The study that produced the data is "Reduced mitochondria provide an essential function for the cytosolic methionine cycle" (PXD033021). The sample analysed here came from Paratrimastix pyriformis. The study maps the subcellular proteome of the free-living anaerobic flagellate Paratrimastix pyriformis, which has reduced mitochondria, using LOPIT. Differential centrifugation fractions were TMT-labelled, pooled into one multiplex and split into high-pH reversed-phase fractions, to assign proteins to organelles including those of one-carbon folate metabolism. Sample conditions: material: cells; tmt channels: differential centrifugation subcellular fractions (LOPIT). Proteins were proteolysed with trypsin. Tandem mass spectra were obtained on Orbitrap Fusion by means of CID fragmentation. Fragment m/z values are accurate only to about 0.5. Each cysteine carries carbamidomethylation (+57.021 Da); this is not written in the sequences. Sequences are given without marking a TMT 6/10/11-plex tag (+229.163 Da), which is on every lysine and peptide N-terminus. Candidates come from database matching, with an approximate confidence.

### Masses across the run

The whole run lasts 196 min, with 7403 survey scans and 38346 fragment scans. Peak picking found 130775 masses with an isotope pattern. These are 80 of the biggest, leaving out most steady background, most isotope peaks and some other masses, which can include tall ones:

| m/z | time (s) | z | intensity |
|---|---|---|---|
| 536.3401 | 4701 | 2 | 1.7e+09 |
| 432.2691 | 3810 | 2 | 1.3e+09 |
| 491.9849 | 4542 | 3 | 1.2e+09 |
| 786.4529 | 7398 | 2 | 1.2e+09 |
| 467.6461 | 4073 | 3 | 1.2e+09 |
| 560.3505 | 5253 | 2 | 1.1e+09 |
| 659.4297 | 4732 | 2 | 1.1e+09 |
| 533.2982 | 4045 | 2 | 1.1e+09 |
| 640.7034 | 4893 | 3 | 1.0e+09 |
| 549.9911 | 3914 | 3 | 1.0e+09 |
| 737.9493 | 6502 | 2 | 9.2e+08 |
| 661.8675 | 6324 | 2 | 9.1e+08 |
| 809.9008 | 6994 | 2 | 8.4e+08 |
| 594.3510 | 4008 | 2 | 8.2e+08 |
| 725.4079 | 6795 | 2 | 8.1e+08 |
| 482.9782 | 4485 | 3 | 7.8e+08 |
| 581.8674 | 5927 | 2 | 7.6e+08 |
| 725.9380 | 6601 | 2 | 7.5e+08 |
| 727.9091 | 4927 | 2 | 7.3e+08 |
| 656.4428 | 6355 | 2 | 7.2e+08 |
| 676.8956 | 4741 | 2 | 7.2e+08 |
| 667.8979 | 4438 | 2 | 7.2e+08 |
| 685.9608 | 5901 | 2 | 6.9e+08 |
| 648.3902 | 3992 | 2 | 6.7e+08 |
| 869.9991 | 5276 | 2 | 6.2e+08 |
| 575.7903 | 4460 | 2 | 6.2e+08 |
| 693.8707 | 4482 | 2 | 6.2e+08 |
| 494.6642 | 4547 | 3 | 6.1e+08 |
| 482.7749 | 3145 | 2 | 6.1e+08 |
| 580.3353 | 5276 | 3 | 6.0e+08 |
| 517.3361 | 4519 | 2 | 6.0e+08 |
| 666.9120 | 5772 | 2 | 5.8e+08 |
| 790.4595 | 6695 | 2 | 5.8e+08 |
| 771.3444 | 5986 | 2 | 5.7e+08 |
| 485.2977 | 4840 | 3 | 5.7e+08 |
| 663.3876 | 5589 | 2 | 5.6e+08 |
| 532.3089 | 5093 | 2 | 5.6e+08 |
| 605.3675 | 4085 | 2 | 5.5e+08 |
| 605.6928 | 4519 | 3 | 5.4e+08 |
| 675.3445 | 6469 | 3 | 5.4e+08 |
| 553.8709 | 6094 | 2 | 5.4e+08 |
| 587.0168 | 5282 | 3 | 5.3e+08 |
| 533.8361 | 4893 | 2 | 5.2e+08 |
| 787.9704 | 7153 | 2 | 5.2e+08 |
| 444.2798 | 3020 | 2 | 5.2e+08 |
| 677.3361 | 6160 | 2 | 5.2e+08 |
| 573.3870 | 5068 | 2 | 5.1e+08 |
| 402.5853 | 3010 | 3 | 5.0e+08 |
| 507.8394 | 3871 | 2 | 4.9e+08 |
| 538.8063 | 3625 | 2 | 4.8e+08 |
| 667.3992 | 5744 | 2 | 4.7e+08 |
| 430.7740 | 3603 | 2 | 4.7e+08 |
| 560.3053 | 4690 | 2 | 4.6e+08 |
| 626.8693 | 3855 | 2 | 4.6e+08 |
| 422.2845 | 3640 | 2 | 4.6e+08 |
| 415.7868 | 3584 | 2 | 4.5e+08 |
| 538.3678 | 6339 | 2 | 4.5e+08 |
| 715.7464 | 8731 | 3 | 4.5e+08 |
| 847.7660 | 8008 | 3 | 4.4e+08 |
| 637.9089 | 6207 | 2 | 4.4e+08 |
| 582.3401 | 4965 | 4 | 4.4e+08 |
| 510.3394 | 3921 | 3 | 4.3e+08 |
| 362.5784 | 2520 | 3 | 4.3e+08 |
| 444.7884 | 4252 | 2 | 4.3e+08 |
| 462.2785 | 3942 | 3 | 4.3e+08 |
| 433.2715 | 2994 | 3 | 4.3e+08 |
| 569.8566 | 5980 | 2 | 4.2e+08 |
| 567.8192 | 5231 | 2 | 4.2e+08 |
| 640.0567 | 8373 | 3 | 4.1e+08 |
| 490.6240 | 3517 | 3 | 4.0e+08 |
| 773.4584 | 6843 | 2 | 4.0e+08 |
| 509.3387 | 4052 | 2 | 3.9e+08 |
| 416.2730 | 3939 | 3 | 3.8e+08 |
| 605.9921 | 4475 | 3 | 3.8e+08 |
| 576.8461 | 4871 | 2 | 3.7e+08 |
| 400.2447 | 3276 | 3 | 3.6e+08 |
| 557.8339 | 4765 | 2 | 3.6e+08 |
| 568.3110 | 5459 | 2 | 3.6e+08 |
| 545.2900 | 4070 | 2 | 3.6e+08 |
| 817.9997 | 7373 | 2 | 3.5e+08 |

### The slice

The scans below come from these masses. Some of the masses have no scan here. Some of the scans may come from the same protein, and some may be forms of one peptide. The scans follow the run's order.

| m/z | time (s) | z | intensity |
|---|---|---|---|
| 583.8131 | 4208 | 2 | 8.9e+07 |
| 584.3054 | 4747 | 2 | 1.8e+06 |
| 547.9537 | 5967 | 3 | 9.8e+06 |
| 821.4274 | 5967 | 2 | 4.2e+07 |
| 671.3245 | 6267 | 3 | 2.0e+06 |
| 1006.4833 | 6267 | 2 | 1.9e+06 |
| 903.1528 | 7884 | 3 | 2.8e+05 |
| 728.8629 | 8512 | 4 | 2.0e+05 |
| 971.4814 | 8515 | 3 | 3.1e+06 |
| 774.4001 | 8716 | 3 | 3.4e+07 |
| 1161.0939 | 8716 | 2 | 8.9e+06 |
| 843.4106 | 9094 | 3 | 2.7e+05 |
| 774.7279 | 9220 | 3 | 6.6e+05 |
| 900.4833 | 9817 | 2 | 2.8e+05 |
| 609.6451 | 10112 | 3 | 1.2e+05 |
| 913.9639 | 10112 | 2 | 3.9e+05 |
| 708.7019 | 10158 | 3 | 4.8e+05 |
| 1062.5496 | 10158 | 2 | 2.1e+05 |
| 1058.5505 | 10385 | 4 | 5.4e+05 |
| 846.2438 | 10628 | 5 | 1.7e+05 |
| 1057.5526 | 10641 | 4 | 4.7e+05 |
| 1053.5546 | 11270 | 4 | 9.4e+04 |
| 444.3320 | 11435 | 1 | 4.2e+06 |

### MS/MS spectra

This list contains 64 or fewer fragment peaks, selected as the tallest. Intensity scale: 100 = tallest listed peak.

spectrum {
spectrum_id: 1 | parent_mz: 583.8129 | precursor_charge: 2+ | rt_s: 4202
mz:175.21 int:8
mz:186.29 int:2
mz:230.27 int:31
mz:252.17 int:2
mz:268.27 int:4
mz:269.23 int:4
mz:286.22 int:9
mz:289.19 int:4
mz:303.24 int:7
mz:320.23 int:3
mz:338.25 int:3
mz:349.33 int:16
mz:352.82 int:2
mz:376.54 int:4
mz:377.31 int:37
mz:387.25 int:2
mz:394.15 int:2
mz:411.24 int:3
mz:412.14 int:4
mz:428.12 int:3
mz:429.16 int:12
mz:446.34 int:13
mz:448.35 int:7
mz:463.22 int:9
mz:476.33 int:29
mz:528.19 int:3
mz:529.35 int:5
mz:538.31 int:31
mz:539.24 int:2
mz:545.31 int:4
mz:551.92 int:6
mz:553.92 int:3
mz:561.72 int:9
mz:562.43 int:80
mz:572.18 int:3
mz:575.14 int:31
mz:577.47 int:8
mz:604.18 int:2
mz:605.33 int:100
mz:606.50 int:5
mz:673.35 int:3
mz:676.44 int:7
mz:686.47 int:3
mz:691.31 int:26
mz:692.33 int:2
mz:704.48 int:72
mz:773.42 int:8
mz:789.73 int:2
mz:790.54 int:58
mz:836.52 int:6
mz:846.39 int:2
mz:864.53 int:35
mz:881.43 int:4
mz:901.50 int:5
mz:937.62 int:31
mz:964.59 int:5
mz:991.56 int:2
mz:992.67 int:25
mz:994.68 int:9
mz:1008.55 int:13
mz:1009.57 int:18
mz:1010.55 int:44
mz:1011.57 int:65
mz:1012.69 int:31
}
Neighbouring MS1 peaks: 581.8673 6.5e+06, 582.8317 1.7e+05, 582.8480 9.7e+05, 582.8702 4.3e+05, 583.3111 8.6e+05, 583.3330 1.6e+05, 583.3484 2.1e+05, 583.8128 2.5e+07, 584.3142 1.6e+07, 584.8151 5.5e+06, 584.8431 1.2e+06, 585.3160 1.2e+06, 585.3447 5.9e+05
Hits:
1. FVEVCQR | confident
Source protein: Acetyl-CoA synthetase (PAPYR_1269, A0ABQ8UX06)
Peak assignments:
y1	175.21
y2	303.24
y3	463.22
y4	562.43
y5	691.31
y6	790.54
b1	377.31
b2	476.33
b3	605.33
b4	704.48
b5	864.53
b6	992.67
y2-NH3	286.22
y3-NH3	446.34
y4-NH3	545.31
y5-H2O	673.35
y6-NH3	773.42
b4-H2O	686.47
b5-H2O	846.39
a1	349.33
a2	448.35
a3	577.47
a4	676.44
a5	836.52
a6	964.59
parent-H2O++	575.14
b3 isotope	606.50
y5 isotope	692.33

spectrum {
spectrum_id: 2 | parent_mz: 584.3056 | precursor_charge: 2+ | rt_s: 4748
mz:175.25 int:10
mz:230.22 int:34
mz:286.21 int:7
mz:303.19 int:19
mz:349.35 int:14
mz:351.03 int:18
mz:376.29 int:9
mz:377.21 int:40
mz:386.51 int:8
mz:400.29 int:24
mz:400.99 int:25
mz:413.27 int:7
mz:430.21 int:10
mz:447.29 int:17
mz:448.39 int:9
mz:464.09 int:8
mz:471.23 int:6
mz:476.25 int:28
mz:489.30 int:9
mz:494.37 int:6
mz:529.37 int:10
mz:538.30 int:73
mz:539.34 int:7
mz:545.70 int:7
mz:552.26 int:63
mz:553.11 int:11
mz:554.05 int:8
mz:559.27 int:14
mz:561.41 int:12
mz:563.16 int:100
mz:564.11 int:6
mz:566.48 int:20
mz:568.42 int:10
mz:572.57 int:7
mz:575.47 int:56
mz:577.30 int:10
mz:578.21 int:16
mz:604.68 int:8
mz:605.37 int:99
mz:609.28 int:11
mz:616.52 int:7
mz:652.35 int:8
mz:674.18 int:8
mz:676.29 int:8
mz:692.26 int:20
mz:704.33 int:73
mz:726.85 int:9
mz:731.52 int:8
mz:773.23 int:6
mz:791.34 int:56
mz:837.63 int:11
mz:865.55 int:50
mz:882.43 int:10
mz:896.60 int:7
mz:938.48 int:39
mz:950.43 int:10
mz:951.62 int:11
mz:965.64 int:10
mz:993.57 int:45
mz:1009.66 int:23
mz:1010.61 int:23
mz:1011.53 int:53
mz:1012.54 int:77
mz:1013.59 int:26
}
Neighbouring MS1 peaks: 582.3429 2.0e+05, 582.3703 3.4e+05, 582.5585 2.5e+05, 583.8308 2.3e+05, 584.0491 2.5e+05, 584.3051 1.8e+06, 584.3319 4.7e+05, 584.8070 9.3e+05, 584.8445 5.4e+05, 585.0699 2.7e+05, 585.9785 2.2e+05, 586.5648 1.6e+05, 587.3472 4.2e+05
Relative to scan 1, the neutral mass is about 0.99 Da heavier. The peaks in common include scan 1's b1, b2, b3 and b4.
Hits:
1. FVEVCQ(deam)R | confident
Source protein: Acetyl-CoA synthetase (PAPYR_1269, A0ABQ8UX06)
Peak assignments:
y3	464.09
y4	563.16
y5	692.26
y6	791.34
b1	377.21
b2	476.25
b3	605.37
b4	704.33
b6	993.57
y2-H2O	286.21
y6-H2O	773.23
a1	349.35
a3	577.30
a4	676.29
parent-H2O++	575.47
y4 isotope	564.11

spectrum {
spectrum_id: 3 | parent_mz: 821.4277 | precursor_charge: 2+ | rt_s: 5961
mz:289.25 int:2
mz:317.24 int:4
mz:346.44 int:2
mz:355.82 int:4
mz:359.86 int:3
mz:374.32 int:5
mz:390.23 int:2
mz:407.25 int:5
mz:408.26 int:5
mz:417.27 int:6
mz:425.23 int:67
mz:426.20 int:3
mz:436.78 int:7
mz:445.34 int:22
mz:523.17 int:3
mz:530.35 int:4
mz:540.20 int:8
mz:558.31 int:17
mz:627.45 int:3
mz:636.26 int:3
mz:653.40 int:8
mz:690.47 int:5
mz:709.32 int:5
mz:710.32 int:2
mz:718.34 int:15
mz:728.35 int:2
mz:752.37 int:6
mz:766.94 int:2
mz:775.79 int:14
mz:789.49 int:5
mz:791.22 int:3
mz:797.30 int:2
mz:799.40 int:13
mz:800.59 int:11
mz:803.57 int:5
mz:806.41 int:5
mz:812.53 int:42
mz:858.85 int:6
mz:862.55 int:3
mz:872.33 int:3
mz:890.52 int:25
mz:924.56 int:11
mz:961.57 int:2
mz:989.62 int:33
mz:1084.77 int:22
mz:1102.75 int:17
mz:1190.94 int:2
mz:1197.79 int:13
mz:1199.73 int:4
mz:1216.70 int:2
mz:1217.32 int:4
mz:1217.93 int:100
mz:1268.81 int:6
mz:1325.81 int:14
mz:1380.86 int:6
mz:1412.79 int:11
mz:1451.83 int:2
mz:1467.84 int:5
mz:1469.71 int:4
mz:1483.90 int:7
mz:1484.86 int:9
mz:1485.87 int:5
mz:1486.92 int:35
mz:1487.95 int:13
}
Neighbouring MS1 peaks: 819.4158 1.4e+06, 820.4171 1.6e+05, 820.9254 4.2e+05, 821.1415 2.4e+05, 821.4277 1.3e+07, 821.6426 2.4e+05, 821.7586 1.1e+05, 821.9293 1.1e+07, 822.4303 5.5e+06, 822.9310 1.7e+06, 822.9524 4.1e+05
Hits:
1. SGALCTAVLDYSR | confident
Source protein: Acetyl-CoA synthetase (PAPYR_1269, A0ABQ8UX06)
Peak assignments:
y3	425.23
y4	540.20
y5	653.40
y6	752.37
y8	924.56
y10	1197.79
y11	1268.81
y12	1325.81
b1	317.24
b2	374.32
b3	445.34
b4	558.31
b5	718.34
b7	890.52
b8	989.62
b9	1102.75
b10	1217.93
b11	1380.86
b12	1467.84
y3-H2O	407.25
y7-NH3	806.41
b10-H2O	1199.73
a1	289.25
a2	346.44
a3	417.27
a4	530.35
a5	690.47
a7	862.55
a8	961.57
y9 or b9-H2O	1084.77
parent-H2O++	812.53
y3 isotope	426.20

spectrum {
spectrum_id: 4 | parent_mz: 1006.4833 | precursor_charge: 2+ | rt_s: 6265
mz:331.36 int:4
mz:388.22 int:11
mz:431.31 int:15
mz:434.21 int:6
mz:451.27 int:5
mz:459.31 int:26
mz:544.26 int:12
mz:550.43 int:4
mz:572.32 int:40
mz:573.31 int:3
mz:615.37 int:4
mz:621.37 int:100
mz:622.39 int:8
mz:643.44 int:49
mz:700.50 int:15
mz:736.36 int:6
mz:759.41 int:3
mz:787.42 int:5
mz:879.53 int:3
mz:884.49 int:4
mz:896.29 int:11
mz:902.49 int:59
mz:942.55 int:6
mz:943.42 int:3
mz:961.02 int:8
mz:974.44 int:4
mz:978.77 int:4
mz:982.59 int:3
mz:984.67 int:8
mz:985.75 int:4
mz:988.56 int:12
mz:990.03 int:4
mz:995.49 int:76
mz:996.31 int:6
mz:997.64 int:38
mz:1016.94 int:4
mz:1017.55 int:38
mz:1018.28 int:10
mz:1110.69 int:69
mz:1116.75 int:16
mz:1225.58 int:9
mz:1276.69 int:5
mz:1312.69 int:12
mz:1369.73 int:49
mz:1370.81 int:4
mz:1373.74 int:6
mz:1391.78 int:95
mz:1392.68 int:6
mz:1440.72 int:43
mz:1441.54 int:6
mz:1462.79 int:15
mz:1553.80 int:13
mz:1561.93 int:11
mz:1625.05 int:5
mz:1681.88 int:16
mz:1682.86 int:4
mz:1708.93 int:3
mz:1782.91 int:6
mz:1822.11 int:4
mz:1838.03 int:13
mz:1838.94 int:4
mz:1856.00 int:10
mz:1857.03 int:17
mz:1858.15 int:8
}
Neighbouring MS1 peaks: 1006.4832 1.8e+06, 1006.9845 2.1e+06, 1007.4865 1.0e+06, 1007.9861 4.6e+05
Hits:
1. TGALAGSDDVCDAVFER | confident
Source protein: Acetyl-CoA synthetase (PAPYR_1269, A0ABQ8UX06)
Peak assignments:
y3	451.27
y4	550.43
y5	621.37
y6	736.36
y7	896.29
y8	995.49
y9	1110.69
y10	1225.58
y11	1312.69
y12	1369.73
y13	1440.72
y14	1553.80
y16	1681.88
b1	331.36
b2	388.22
b3	459.31
b4	572.32
b5	643.44
b6	700.50
b7	787.42
b8	902.49
b9	1017.55
b10	1116.75
b11	1276.69
b12	1391.78
b13	1462.79
b14	1561.93
b15	1708.93
b16	1838.03
y3-NH3	434.21
y7-NH3	879.53
b8-H2O	884.49
b12-H2O	1373.74
a3	431.31
a5	615.37
a7	759.41
parent-H2O++	997.64
b4 isotope	573.31
y5 isotope	622.39
y8 isotope	996.31
y12 isotope	1370.81
b12 isotope	1392.68
y13 isotope	1441.54
y16 isotope	1682.86
b16 isotope	1838.94

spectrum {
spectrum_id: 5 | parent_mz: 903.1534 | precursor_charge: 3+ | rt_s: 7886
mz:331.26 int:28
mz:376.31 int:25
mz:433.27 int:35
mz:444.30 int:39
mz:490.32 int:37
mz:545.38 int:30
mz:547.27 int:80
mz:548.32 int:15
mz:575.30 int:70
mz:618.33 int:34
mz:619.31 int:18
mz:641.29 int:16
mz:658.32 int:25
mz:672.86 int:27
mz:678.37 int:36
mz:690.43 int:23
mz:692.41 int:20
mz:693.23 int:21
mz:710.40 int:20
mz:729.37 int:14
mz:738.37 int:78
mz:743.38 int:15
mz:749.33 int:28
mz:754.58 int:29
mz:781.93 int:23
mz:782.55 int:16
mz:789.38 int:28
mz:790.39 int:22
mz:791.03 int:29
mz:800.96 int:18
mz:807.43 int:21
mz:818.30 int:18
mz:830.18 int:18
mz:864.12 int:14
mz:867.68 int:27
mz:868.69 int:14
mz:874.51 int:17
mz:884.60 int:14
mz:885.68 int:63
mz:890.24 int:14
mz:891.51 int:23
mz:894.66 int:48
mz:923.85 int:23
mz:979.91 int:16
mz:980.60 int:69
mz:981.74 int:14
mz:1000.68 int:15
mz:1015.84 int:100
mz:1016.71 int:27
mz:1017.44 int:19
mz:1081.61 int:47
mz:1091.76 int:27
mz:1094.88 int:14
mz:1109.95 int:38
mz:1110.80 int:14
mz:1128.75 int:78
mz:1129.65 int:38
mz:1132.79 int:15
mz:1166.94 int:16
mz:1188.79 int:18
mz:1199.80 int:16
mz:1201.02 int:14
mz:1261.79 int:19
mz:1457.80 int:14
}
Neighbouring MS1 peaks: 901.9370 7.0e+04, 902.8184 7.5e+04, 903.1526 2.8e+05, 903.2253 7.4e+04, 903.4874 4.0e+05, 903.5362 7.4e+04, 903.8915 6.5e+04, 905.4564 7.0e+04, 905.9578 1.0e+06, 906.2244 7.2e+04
Hits:
1. M(ox)TIVTN(deam)AGGPGVLTTDALAMGGGK | probable
Source protein: Acetyl-CoA synthetase (PAPYR_1269, A0ABQ8UX06)
Peak assignments:
y1	376.31
y2	433.27
y3	490.32
y4	547.27
y5	678.37
y6	749.33
y10++	575.30
b4	690.43
b10	1188.79
b12++	672.86
b13	1457.80
b13++	729.37
b17++	923.85
b18++	979.91
b19++	1015.84
b21++	1109.95
b23++	1166.94
y20-H2O++	1000.68
b8-NH3	1017.44
y4 isotope	548.32

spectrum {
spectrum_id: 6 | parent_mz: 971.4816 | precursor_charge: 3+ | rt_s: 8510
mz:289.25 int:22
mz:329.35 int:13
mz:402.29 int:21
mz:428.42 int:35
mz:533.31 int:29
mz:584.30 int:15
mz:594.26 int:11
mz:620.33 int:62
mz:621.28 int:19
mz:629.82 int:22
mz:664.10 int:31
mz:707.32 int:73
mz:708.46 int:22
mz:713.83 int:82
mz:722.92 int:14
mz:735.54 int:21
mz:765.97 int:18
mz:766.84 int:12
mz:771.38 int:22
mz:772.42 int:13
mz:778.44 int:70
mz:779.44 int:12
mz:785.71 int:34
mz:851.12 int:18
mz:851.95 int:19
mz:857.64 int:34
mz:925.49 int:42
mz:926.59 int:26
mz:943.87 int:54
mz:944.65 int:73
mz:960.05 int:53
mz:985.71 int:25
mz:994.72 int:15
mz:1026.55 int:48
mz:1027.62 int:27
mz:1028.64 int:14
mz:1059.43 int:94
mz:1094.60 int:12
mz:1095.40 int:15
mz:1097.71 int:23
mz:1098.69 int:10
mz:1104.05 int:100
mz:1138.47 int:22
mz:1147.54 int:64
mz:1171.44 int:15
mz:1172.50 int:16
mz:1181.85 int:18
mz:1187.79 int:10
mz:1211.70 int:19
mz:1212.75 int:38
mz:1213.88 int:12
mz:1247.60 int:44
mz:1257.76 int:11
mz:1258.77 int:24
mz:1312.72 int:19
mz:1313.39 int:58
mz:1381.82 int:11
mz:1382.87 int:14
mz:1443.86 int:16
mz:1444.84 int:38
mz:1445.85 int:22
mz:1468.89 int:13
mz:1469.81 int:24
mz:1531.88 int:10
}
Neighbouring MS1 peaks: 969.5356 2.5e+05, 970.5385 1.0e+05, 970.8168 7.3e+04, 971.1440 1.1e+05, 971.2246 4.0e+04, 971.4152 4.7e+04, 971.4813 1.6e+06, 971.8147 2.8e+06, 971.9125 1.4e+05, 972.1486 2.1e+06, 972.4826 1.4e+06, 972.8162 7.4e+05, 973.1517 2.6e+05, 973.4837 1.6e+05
Hits:
1. VVGPN(deam)CLGCASVSGLNATFASSMINR | probable
Source protein: Acetyl-CoA synthetase (PAPYR_1269, A0ABQ8UX06)
Peak assignments:
y2	289.25
y3	402.29
y4	533.31
y5	620.33
y6	707.32
y7	778.44
y8	925.49
y9	1026.55
y10	1097.71
y11	1211.70
y13	1381.82
y14	1468.89
b1	329.35
b2	428.42
b10	1258.77
b12	1444.84
b12++	722.92
b13	1531.88
b18++	994.72
b21++	1147.54
b24++	1312.72
b18-H2O++	985.71
b20-H2O++	1094.60
b22-H2O++	1181.85
b17++ or y18++	943.87
y5 isotope	621.28
y6 isotope	708.46
y7 isotope	779.44
y8 isotope	926.59
y10 isotope	1098.69
b12 isotope	1445.85

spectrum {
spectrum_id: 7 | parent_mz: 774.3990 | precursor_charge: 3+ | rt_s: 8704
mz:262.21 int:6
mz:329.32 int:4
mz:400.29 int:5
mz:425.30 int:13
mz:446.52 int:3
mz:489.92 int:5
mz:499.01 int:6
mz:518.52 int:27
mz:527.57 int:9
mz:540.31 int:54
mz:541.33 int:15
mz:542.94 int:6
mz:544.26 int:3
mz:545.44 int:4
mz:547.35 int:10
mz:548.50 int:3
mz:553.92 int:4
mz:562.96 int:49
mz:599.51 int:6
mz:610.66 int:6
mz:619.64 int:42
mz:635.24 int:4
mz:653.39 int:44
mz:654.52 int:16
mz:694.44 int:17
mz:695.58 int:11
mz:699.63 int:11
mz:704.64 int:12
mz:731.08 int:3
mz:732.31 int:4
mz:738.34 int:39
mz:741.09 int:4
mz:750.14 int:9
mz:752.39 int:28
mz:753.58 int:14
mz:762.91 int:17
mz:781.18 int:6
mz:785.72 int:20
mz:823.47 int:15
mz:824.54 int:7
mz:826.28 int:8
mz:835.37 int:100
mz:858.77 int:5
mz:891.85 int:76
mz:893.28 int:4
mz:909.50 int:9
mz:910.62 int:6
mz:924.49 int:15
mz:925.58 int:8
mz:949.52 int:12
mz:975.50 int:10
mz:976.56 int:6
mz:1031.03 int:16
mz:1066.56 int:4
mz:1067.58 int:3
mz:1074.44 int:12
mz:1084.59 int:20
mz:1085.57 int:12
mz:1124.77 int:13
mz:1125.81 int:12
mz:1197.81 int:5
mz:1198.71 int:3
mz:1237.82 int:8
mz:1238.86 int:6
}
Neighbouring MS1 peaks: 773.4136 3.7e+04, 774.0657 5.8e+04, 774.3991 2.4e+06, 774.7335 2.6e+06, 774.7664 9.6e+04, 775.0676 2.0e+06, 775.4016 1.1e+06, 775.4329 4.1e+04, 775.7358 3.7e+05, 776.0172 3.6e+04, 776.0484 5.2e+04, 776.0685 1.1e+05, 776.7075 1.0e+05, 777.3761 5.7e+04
Relative to scan 3, this peptide measures about 679.33 Da heavier. Recurring here: that scan's y3, y4, y5, y6 and y8. Moved by the same mass: that scan's b3 to 1124.77 (b9 here), b4 to 1237.82 (b10 here).
Hits:
1. VAFFSQSGALCTAVLDYSR | confident
Source protein: Acetyl-CoA synthetase (PAPYR_1269, A0ABQ8UX06)
Peak assignments:
y2	262.21
y3	425.30
y4	540.31
y5	653.39
y6	752.39
y7	823.47
y8	924.49
y9	1084.59
y9++	542.94
y10++	599.51
b1	329.32
b2	400.29
b3	547.35
b4	694.44
b6	909.50
b8++	527.57
b9	1124.77
b9++	562.96
b10	1237.82
b10++	619.64
b11++	699.63
b12++	750.14
b13++	785.72
b14++	835.37
b15++	891.85
b18++	1074.44
y9-H2O	1066.56
b9-H2O++	553.92
b12-H2O++	741.09
b14-H2O++	826.28
y4 isotope	541.33
b3 isotope	548.50
y5 isotope	654.52
y6 isotope	753.58
y7 isotope	824.54
b6 isotope	910.62
y8 isotope	925.58
y9 isotope	1085.57
b9 isotope	1125.81
b10 isotope	1238.86

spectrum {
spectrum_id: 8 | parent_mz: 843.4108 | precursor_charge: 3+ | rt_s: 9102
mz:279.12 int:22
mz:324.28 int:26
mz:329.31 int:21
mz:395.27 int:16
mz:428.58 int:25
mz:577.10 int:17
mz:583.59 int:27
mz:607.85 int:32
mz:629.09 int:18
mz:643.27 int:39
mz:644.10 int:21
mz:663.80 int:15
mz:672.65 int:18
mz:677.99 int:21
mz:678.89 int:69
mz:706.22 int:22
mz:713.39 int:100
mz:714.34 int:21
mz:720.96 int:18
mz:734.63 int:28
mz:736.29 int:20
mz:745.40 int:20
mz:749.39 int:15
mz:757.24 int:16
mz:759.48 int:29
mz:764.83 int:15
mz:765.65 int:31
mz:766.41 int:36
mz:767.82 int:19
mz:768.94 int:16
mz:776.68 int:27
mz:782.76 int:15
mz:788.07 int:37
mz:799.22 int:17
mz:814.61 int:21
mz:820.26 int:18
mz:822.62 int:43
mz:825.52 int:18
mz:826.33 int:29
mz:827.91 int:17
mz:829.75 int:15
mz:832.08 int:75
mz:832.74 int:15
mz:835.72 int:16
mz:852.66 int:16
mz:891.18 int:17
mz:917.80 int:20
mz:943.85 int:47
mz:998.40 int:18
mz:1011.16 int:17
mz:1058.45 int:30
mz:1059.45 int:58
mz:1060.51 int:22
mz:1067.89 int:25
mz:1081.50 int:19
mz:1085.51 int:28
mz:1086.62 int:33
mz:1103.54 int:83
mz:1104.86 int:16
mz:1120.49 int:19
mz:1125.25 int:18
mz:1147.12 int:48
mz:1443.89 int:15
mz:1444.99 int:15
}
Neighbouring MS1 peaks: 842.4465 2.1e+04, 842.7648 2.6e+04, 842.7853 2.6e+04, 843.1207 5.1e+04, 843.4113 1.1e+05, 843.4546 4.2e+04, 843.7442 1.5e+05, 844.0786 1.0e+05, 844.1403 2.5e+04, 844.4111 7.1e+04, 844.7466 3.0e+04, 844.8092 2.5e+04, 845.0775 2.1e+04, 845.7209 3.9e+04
Hits:
1. VVGPNCLGCASVSGLNATFASSM | probable
Source protein: Acetyl-CoA synthetase (PAPYR_1269, A0ABQ8UX06)
Peak assignments:
y3	324.28
y4	395.27
y6	643.27
y10	998.40
y11	1085.51
b1	329.31
b2	428.58
b12	1443.89
b17++	943.85
b19++	1067.89
b20++	1103.54
b12-H2O++	713.39
y6 isotope	644.10
b12 isotope	1444.99

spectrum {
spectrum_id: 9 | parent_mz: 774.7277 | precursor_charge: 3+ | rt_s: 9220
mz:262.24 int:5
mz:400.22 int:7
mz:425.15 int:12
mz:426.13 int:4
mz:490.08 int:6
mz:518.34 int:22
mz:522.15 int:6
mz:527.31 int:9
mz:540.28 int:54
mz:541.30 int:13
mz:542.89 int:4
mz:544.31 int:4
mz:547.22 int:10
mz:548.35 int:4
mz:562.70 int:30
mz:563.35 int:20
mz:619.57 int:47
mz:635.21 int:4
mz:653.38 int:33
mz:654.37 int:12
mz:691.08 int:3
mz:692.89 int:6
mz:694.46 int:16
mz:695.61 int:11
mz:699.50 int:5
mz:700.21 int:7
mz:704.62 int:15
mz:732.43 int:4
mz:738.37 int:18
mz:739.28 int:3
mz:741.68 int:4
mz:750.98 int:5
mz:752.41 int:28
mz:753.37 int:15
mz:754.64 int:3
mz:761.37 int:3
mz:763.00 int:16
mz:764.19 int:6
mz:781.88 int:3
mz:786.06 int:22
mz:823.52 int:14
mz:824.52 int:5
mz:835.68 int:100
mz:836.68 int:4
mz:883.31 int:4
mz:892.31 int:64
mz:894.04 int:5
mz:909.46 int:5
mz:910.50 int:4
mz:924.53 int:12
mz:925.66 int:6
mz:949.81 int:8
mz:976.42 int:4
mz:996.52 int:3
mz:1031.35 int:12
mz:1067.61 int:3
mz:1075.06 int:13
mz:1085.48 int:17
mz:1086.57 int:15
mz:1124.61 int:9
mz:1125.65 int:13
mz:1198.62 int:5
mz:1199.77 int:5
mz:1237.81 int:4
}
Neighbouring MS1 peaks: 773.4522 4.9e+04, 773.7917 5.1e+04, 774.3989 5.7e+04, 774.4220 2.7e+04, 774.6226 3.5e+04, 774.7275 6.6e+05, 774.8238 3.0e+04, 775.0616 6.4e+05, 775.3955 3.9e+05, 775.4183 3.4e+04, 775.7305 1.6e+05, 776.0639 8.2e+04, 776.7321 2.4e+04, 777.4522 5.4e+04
Hits: unassigned

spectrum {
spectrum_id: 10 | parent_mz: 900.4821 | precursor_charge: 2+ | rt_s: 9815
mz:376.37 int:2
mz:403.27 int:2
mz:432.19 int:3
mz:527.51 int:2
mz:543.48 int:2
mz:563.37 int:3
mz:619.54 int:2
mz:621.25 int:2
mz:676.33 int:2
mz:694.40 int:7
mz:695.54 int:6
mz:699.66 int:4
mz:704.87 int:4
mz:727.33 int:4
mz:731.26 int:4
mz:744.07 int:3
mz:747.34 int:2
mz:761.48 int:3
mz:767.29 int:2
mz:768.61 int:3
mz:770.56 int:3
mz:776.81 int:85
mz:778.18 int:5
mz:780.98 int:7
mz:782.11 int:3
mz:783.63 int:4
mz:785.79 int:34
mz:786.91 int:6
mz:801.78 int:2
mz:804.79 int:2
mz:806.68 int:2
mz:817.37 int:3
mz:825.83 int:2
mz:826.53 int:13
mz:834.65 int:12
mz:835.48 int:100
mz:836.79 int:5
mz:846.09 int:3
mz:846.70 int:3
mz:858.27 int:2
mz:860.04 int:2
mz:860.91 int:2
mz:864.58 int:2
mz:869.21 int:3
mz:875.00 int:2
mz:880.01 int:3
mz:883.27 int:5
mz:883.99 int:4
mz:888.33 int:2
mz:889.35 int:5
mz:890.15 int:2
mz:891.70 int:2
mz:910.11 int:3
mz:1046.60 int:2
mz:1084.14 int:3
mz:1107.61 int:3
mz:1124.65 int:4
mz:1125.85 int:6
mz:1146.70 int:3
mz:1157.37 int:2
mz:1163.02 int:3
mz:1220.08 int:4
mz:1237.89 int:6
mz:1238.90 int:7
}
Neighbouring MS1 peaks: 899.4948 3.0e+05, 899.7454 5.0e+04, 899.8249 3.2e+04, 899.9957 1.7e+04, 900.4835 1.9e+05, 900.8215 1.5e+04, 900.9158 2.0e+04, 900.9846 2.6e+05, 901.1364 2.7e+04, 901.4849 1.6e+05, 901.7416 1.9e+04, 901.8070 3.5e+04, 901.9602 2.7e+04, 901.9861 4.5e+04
Against scan 7, the neutral mass is about 521.23 Da lighter. The peaks in common include scan 7's b4, b9 and b10. Shifted by that mass: scan 7's y8 to 403.27 (y4 here), y9 to 563.37 (y5 here).
Hits:
1. VAFFSQSGALCTAVL | probable
Source protein: Acetyl-CoA synthetase (PAPYR_1269, A0ABQ8UX06)
Peak assignments:
y4	403.27
y5	563.37
y7	747.34
b4	694.40
b9	1124.65
b10	1237.89
b9-NH3	1107.61

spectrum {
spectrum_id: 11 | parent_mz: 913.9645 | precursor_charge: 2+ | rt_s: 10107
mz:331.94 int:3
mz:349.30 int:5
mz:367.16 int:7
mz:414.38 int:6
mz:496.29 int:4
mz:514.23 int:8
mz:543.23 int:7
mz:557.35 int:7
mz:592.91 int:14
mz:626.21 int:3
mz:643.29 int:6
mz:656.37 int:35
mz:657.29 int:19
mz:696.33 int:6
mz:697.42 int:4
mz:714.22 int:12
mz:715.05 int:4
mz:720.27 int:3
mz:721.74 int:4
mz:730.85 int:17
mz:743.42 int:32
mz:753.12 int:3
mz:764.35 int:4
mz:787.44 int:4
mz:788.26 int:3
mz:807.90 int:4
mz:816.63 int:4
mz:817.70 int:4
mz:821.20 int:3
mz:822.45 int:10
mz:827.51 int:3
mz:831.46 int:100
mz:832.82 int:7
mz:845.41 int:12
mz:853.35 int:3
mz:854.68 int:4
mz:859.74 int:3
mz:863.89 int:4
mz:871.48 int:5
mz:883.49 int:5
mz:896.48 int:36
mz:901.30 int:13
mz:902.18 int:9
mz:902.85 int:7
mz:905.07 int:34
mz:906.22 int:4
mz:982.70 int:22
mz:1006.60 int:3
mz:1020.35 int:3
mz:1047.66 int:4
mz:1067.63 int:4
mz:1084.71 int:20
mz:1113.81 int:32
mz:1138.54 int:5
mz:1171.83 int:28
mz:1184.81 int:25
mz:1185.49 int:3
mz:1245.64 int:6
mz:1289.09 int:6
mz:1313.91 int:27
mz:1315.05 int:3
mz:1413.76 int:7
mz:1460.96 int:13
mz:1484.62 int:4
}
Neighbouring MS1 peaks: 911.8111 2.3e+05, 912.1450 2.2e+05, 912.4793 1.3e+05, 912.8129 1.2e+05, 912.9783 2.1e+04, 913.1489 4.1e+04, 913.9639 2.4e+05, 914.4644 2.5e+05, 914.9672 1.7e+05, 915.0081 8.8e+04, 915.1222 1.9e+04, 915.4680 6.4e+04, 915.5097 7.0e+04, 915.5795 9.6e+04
Hits:
1. LAEISPAAMAEFNSF | confident
Source protein: Acetyl-CoA synthetase (PAPYR_1269, A0ABQ8UX06)
Peak assignments:
y3	367.16
y4	514.23
y5	643.29
y6	714.22
y7	845.41
y10	1084.71
y11	1171.83
y13	1413.76
b2	414.38
b4	656.37
b5	743.42
b8	982.70
b9	1113.81
b10	1184.81
b11	1313.91
b12	1460.96
y3-H2O	349.30
y4-H2O	496.29
y6-H2O	696.33
y7-H2O	827.51
y10-NH3	1067.63
b6-H2O	822.45
parent-H2O++	905.07
b4 isotope	657.29
y6 isotope	715.05
b11 isotope	1315.05

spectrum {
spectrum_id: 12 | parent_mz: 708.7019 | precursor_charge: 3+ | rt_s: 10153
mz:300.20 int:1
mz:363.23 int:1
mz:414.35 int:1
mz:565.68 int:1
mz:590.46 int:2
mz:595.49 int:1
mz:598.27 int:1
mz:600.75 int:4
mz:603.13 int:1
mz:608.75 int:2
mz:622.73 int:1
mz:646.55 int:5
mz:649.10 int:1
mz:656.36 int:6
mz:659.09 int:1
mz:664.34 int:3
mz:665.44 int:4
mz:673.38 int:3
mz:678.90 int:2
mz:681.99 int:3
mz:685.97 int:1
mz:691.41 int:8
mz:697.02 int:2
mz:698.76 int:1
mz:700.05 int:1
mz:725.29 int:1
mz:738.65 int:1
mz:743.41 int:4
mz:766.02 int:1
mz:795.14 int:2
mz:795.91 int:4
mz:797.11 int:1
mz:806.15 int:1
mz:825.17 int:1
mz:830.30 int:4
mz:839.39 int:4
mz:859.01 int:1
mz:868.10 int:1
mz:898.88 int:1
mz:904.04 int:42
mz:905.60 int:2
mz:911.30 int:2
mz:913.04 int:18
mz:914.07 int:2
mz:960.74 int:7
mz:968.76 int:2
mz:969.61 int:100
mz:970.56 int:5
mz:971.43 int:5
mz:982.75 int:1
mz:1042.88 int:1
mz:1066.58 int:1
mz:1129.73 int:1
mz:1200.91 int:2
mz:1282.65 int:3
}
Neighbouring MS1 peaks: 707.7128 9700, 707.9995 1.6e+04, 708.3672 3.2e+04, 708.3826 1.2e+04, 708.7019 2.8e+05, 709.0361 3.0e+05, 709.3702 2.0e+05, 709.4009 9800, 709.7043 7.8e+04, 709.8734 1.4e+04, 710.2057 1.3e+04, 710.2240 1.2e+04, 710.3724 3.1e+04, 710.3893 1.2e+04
Hits:
1. LAEISPAAM(ox)AEFNSFLPA | probable
Source protein: Acetyl-CoA synthetase (PAPYR_1269, A0ABQ8UX06)
Peak assignments:
b4	656.36
b5	743.41
b10++	600.75
b11++	665.44
b13++	795.91
b14++	839.39
b15++	913.04
b16++	969.61
b14-H2O++	830.30
b15-H2O++	904.04

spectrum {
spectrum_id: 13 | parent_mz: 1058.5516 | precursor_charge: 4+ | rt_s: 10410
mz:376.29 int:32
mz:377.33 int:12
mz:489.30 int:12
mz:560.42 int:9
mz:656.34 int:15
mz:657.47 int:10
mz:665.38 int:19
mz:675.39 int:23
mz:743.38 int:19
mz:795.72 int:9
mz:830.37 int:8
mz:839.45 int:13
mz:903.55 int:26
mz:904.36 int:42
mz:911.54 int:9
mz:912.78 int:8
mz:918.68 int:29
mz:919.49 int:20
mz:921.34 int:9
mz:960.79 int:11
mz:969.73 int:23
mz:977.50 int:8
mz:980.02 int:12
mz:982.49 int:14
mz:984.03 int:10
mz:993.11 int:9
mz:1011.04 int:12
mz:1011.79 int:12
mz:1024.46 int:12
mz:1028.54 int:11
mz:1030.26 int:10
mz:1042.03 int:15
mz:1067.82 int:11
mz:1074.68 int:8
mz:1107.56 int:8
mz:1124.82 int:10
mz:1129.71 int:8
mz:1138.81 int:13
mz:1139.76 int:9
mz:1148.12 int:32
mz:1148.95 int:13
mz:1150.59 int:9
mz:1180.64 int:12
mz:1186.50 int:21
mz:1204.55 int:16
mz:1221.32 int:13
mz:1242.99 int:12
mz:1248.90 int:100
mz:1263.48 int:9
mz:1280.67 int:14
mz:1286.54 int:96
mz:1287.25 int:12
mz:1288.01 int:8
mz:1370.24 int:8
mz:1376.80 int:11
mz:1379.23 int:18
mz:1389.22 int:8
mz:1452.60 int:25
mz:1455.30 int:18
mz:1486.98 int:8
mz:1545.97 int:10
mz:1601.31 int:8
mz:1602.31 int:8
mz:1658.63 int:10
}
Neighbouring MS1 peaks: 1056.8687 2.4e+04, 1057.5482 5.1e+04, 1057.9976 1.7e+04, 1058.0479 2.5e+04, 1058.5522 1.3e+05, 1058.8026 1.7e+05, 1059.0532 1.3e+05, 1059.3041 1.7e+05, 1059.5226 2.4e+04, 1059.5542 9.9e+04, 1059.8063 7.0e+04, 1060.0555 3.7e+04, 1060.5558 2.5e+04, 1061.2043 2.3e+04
Hits:
1. LAEISPAAM(ox)AEFNSFLPAAW(kyn)SHANPVDILGDADAIK | unlikely
Source protein: Acetyl-CoA synthetase (PAPYR_1269, A0ABQ8UX06), if the peptide is right
Peak assignments:
y1	376.29
y2	489.30
y3	560.42
y4	675.39
y21++	1204.55
y29+++	1107.56
b4	656.34
b5	743.38
b7	911.54
b8	982.49
b9	1129.71
b26++	1486.98
b22-H2O++	1287.25

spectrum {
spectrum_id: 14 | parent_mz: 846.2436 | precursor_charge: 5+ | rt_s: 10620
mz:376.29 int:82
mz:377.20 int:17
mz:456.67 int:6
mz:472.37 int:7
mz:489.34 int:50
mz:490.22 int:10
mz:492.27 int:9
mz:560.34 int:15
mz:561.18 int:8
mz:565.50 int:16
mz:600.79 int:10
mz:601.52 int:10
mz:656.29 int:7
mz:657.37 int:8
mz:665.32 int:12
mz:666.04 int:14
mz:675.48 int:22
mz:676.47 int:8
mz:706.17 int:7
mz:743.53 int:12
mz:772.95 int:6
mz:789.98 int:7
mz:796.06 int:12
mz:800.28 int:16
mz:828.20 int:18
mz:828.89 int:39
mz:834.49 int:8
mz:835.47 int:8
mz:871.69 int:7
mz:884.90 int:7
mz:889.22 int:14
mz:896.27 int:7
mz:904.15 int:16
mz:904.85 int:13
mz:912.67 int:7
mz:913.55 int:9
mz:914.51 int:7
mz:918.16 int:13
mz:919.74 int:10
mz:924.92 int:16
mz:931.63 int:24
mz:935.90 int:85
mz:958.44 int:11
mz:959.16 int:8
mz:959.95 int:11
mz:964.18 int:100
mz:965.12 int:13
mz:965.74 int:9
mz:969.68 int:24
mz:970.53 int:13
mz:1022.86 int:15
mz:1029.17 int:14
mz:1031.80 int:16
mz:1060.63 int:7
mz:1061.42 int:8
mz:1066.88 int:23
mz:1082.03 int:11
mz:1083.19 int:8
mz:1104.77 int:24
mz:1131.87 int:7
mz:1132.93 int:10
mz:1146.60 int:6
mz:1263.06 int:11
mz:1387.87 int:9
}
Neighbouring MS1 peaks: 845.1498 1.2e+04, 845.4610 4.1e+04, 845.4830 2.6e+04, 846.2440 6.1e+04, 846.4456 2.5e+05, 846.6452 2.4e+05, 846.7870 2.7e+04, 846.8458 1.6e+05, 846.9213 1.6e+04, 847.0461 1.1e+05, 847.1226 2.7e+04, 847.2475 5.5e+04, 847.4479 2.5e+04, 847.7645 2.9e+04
Compared with scan 12, the neutral mass is about 2103.10 Da heavier. Shared peaks include that scan's b4, b5 and b16++.
Hits:
1. LAEISPAAM(ox)AEFNSFLPAAWSHANPVDILGDADAIK | probable
Source protein: Acetyl-CoA synthetase (PAPYR_1269, A0ABQ8UX06)
Peak assignments:
y1	376.29
y2	489.34
y3	560.34
y4	675.48
y18++	1061.42
y24+++	918.16
b4	656.29
b5	743.53
b9++	565.50
b16++	969.68
y2-NH3	472.37
y1 isotope	377.20
y2 isotope	490.22
y4 isotope	676.47

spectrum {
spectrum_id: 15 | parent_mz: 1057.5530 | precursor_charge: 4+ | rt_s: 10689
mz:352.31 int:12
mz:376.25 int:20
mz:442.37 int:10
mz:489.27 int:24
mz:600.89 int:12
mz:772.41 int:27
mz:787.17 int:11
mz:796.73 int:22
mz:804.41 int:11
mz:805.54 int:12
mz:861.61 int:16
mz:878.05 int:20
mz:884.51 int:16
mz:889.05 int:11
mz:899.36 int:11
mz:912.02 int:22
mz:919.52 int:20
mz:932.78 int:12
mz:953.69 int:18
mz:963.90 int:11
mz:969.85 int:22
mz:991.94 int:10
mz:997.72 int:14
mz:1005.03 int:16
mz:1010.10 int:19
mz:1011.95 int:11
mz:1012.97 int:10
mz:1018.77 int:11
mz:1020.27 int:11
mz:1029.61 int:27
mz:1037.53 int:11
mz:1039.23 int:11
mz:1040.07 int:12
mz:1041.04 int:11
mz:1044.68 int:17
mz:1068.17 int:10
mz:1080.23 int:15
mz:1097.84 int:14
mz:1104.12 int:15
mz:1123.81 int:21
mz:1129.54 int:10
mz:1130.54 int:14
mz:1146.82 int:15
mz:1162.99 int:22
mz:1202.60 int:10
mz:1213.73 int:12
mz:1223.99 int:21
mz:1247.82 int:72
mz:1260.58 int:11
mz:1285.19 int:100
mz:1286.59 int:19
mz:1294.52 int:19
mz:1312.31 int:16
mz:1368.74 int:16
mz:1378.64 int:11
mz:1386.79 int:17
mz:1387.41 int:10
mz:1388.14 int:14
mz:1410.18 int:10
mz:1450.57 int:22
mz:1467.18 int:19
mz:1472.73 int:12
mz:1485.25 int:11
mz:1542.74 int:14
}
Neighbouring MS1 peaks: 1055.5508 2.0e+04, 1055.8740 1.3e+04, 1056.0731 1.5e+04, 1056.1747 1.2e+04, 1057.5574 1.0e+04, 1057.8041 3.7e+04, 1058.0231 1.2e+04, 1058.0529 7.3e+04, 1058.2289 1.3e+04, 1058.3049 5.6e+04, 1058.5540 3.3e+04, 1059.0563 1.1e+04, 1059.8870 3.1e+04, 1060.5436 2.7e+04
Hits:
1. LAEISPAAM(ox)AEFNSFLPAAWSHANPVDILGDADAIK | probable
Source protein: Acetyl-CoA synthetase (PAPYR_1269, A0ABQ8UX06)
Peak assignments:
y1	376.25
y2	489.27
y6	861.61
y21++	1202.60
y26+++	1010.10
b9	1129.54
b22++	1294.52
b24++	1386.79
b27++	1542.74
b18-H2O++	1044.68
b19-H2O++	1080.23
b22-H2O++	1285.19

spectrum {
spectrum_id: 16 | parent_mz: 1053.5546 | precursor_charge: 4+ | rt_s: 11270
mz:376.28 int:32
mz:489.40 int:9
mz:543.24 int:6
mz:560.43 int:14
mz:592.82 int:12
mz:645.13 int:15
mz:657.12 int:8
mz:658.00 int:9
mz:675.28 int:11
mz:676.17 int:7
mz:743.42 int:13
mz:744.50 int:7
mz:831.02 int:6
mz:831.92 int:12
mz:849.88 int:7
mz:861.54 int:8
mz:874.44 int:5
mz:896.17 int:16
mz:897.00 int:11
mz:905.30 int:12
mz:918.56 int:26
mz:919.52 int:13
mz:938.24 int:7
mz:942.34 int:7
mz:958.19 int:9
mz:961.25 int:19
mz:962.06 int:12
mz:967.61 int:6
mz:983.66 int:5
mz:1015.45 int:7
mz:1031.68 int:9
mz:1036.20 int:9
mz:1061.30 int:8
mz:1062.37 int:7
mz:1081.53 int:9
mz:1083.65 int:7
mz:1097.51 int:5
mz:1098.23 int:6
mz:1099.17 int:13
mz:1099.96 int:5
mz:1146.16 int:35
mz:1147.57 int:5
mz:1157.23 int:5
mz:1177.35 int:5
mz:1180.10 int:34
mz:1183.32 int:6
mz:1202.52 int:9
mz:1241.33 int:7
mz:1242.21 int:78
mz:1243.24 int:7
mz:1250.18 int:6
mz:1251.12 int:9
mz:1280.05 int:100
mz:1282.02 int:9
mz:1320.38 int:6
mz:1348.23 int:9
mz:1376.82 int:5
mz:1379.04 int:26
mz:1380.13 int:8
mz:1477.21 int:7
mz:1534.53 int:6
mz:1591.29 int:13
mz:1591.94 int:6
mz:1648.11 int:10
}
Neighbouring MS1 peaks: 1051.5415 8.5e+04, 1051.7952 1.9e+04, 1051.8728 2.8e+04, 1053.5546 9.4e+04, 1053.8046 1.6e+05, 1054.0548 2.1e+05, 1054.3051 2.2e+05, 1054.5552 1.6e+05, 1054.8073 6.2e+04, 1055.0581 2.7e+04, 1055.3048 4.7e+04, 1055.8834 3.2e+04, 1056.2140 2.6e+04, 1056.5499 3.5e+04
Against scan 14, the neutral mass is about 15.99 Da lighter. Recurring here: that scan's b5, y1, y2, y3 and y4.
Hits:
1. LAEISPAAMAEFNSFLPAAWSHANPVDILGDADAIK | probable
Source protein: Acetyl-CoA synthetase (PAPYR_1269, A0ABQ8UX06)
Peak assignments:
y1	376.28
y2	489.40
y3	560.43
y4	675.28
y6	861.54
y7	918.56
y8	1031.68
y21++	1202.52
b3	543.24
b5	743.42
b10++	592.82
b19++	1081.53
b24++	1379.04
b26++	1477.21
b27++	1534.53
b28++	1591.29
y32-H2O+++	1180.10
b5 isotope	744.50
y7 isotope	919.52

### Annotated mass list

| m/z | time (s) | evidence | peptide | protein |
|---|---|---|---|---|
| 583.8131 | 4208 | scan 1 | FVEVCQR | Acetyl-CoA synthetase (A0ABQ8UX06) |
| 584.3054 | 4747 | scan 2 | FVEVCQ(deam)R | Acetyl-CoA synthetase (A0ABQ8UX06) |
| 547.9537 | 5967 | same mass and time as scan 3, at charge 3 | SGALCTAVLDYSR | Acetyl-CoA synthetase (A0ABQ8UX06) |
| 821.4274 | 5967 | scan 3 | SGALCTAVLDYSR | Acetyl-CoA synthetase (A0ABQ8UX06) |
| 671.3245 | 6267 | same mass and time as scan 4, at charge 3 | TGALAGSDDVCDAVFER | Acetyl-CoA synthetase (A0ABQ8UX06) |
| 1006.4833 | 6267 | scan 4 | TGALAGSDDVCDAVFER | Acetyl-CoA synthetase (A0ABQ8UX06) |
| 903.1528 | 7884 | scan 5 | M(ox)TIVTN(deam)AGGPGVLTTDALAMGGGK | Acetyl-CoA synthetase (A0ABQ8UX06) |
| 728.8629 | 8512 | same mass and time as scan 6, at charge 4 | VVGPN(deam)CLGCASVSGLNATFASSMINR | Acetyl-CoA synthetase (A0ABQ8UX06) |
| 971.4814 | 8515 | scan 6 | VVGPN(deam)CLGCASVSGLNATFASSMINR | Acetyl-CoA synthetase (A0ABQ8UX06) |
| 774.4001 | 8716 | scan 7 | VAFFSQSGALCTAVLDYSR | Acetyl-CoA synthetase (A0ABQ8UX06) |
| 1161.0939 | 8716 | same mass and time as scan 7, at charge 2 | VAFFSQSGALCTAVLDYSR | Acetyl-CoA synthetase (A0ABQ8UX06) |
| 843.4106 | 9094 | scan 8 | VVGPNCLGCASVSGLNATFASSM | Acetyl-CoA synthetase (A0ABQ8UX06) |
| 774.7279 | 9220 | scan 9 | no label | - |
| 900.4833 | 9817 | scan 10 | VAFFSQSGALCTAVL | Acetyl-CoA synthetase (A0ABQ8UX06) |
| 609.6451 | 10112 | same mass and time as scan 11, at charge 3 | LAEISPAAMAEFNSF | Acetyl-CoA synthetase (A0ABQ8UX06) |
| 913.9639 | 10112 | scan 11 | LAEISPAAMAEFNSF | Acetyl-CoA synthetase (A0ABQ8UX06) |
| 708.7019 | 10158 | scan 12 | LAEISPAAM(ox)AEFNSFLPA | Acetyl-CoA synthetase (A0ABQ8UX06) |
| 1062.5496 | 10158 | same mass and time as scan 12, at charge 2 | LAEISPAAM(ox)AEFNSFLPA | Acetyl-CoA synthetase (A0ABQ8UX06) |
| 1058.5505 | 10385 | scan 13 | LAEISPAAM(ox)AEFNSFLPAAW(kyn)SHANPVDILGDADAIK (only a guess) | Acetyl-CoA synthetase (A0ABQ8UX06), if the peptide is right |
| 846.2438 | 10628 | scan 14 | LAEISPAAM(ox)AEFNSFLPAAWSHANPVDILGDADAIK | Acetyl-CoA synthetase (A0ABQ8UX06) |
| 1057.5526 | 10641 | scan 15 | LAEISPAAM(ox)AEFNSFLPAAWSHANPVDILGDADAIK | Acetyl-CoA synthetase (A0ABQ8UX06) |
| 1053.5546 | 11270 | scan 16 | LAEISPAAMAEFNSFLPAAWSHANPVDILGDADAIK | Acetyl-CoA synthetase (A0ABQ8UX06) |
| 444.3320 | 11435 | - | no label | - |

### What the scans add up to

- Scans 1, 2, 3, 4, 5, 6, 7, 8, 10, 11, 12, 14, 15 and 16: 11 peptides of Acetyl-CoA synthetase (PAPYR_1269, A0ABQ8UX06). These scans cover residues 260-285, 288-306, 355-361, 387-403 and 433-492 of its 862 residues. Scan 13 may belong here too.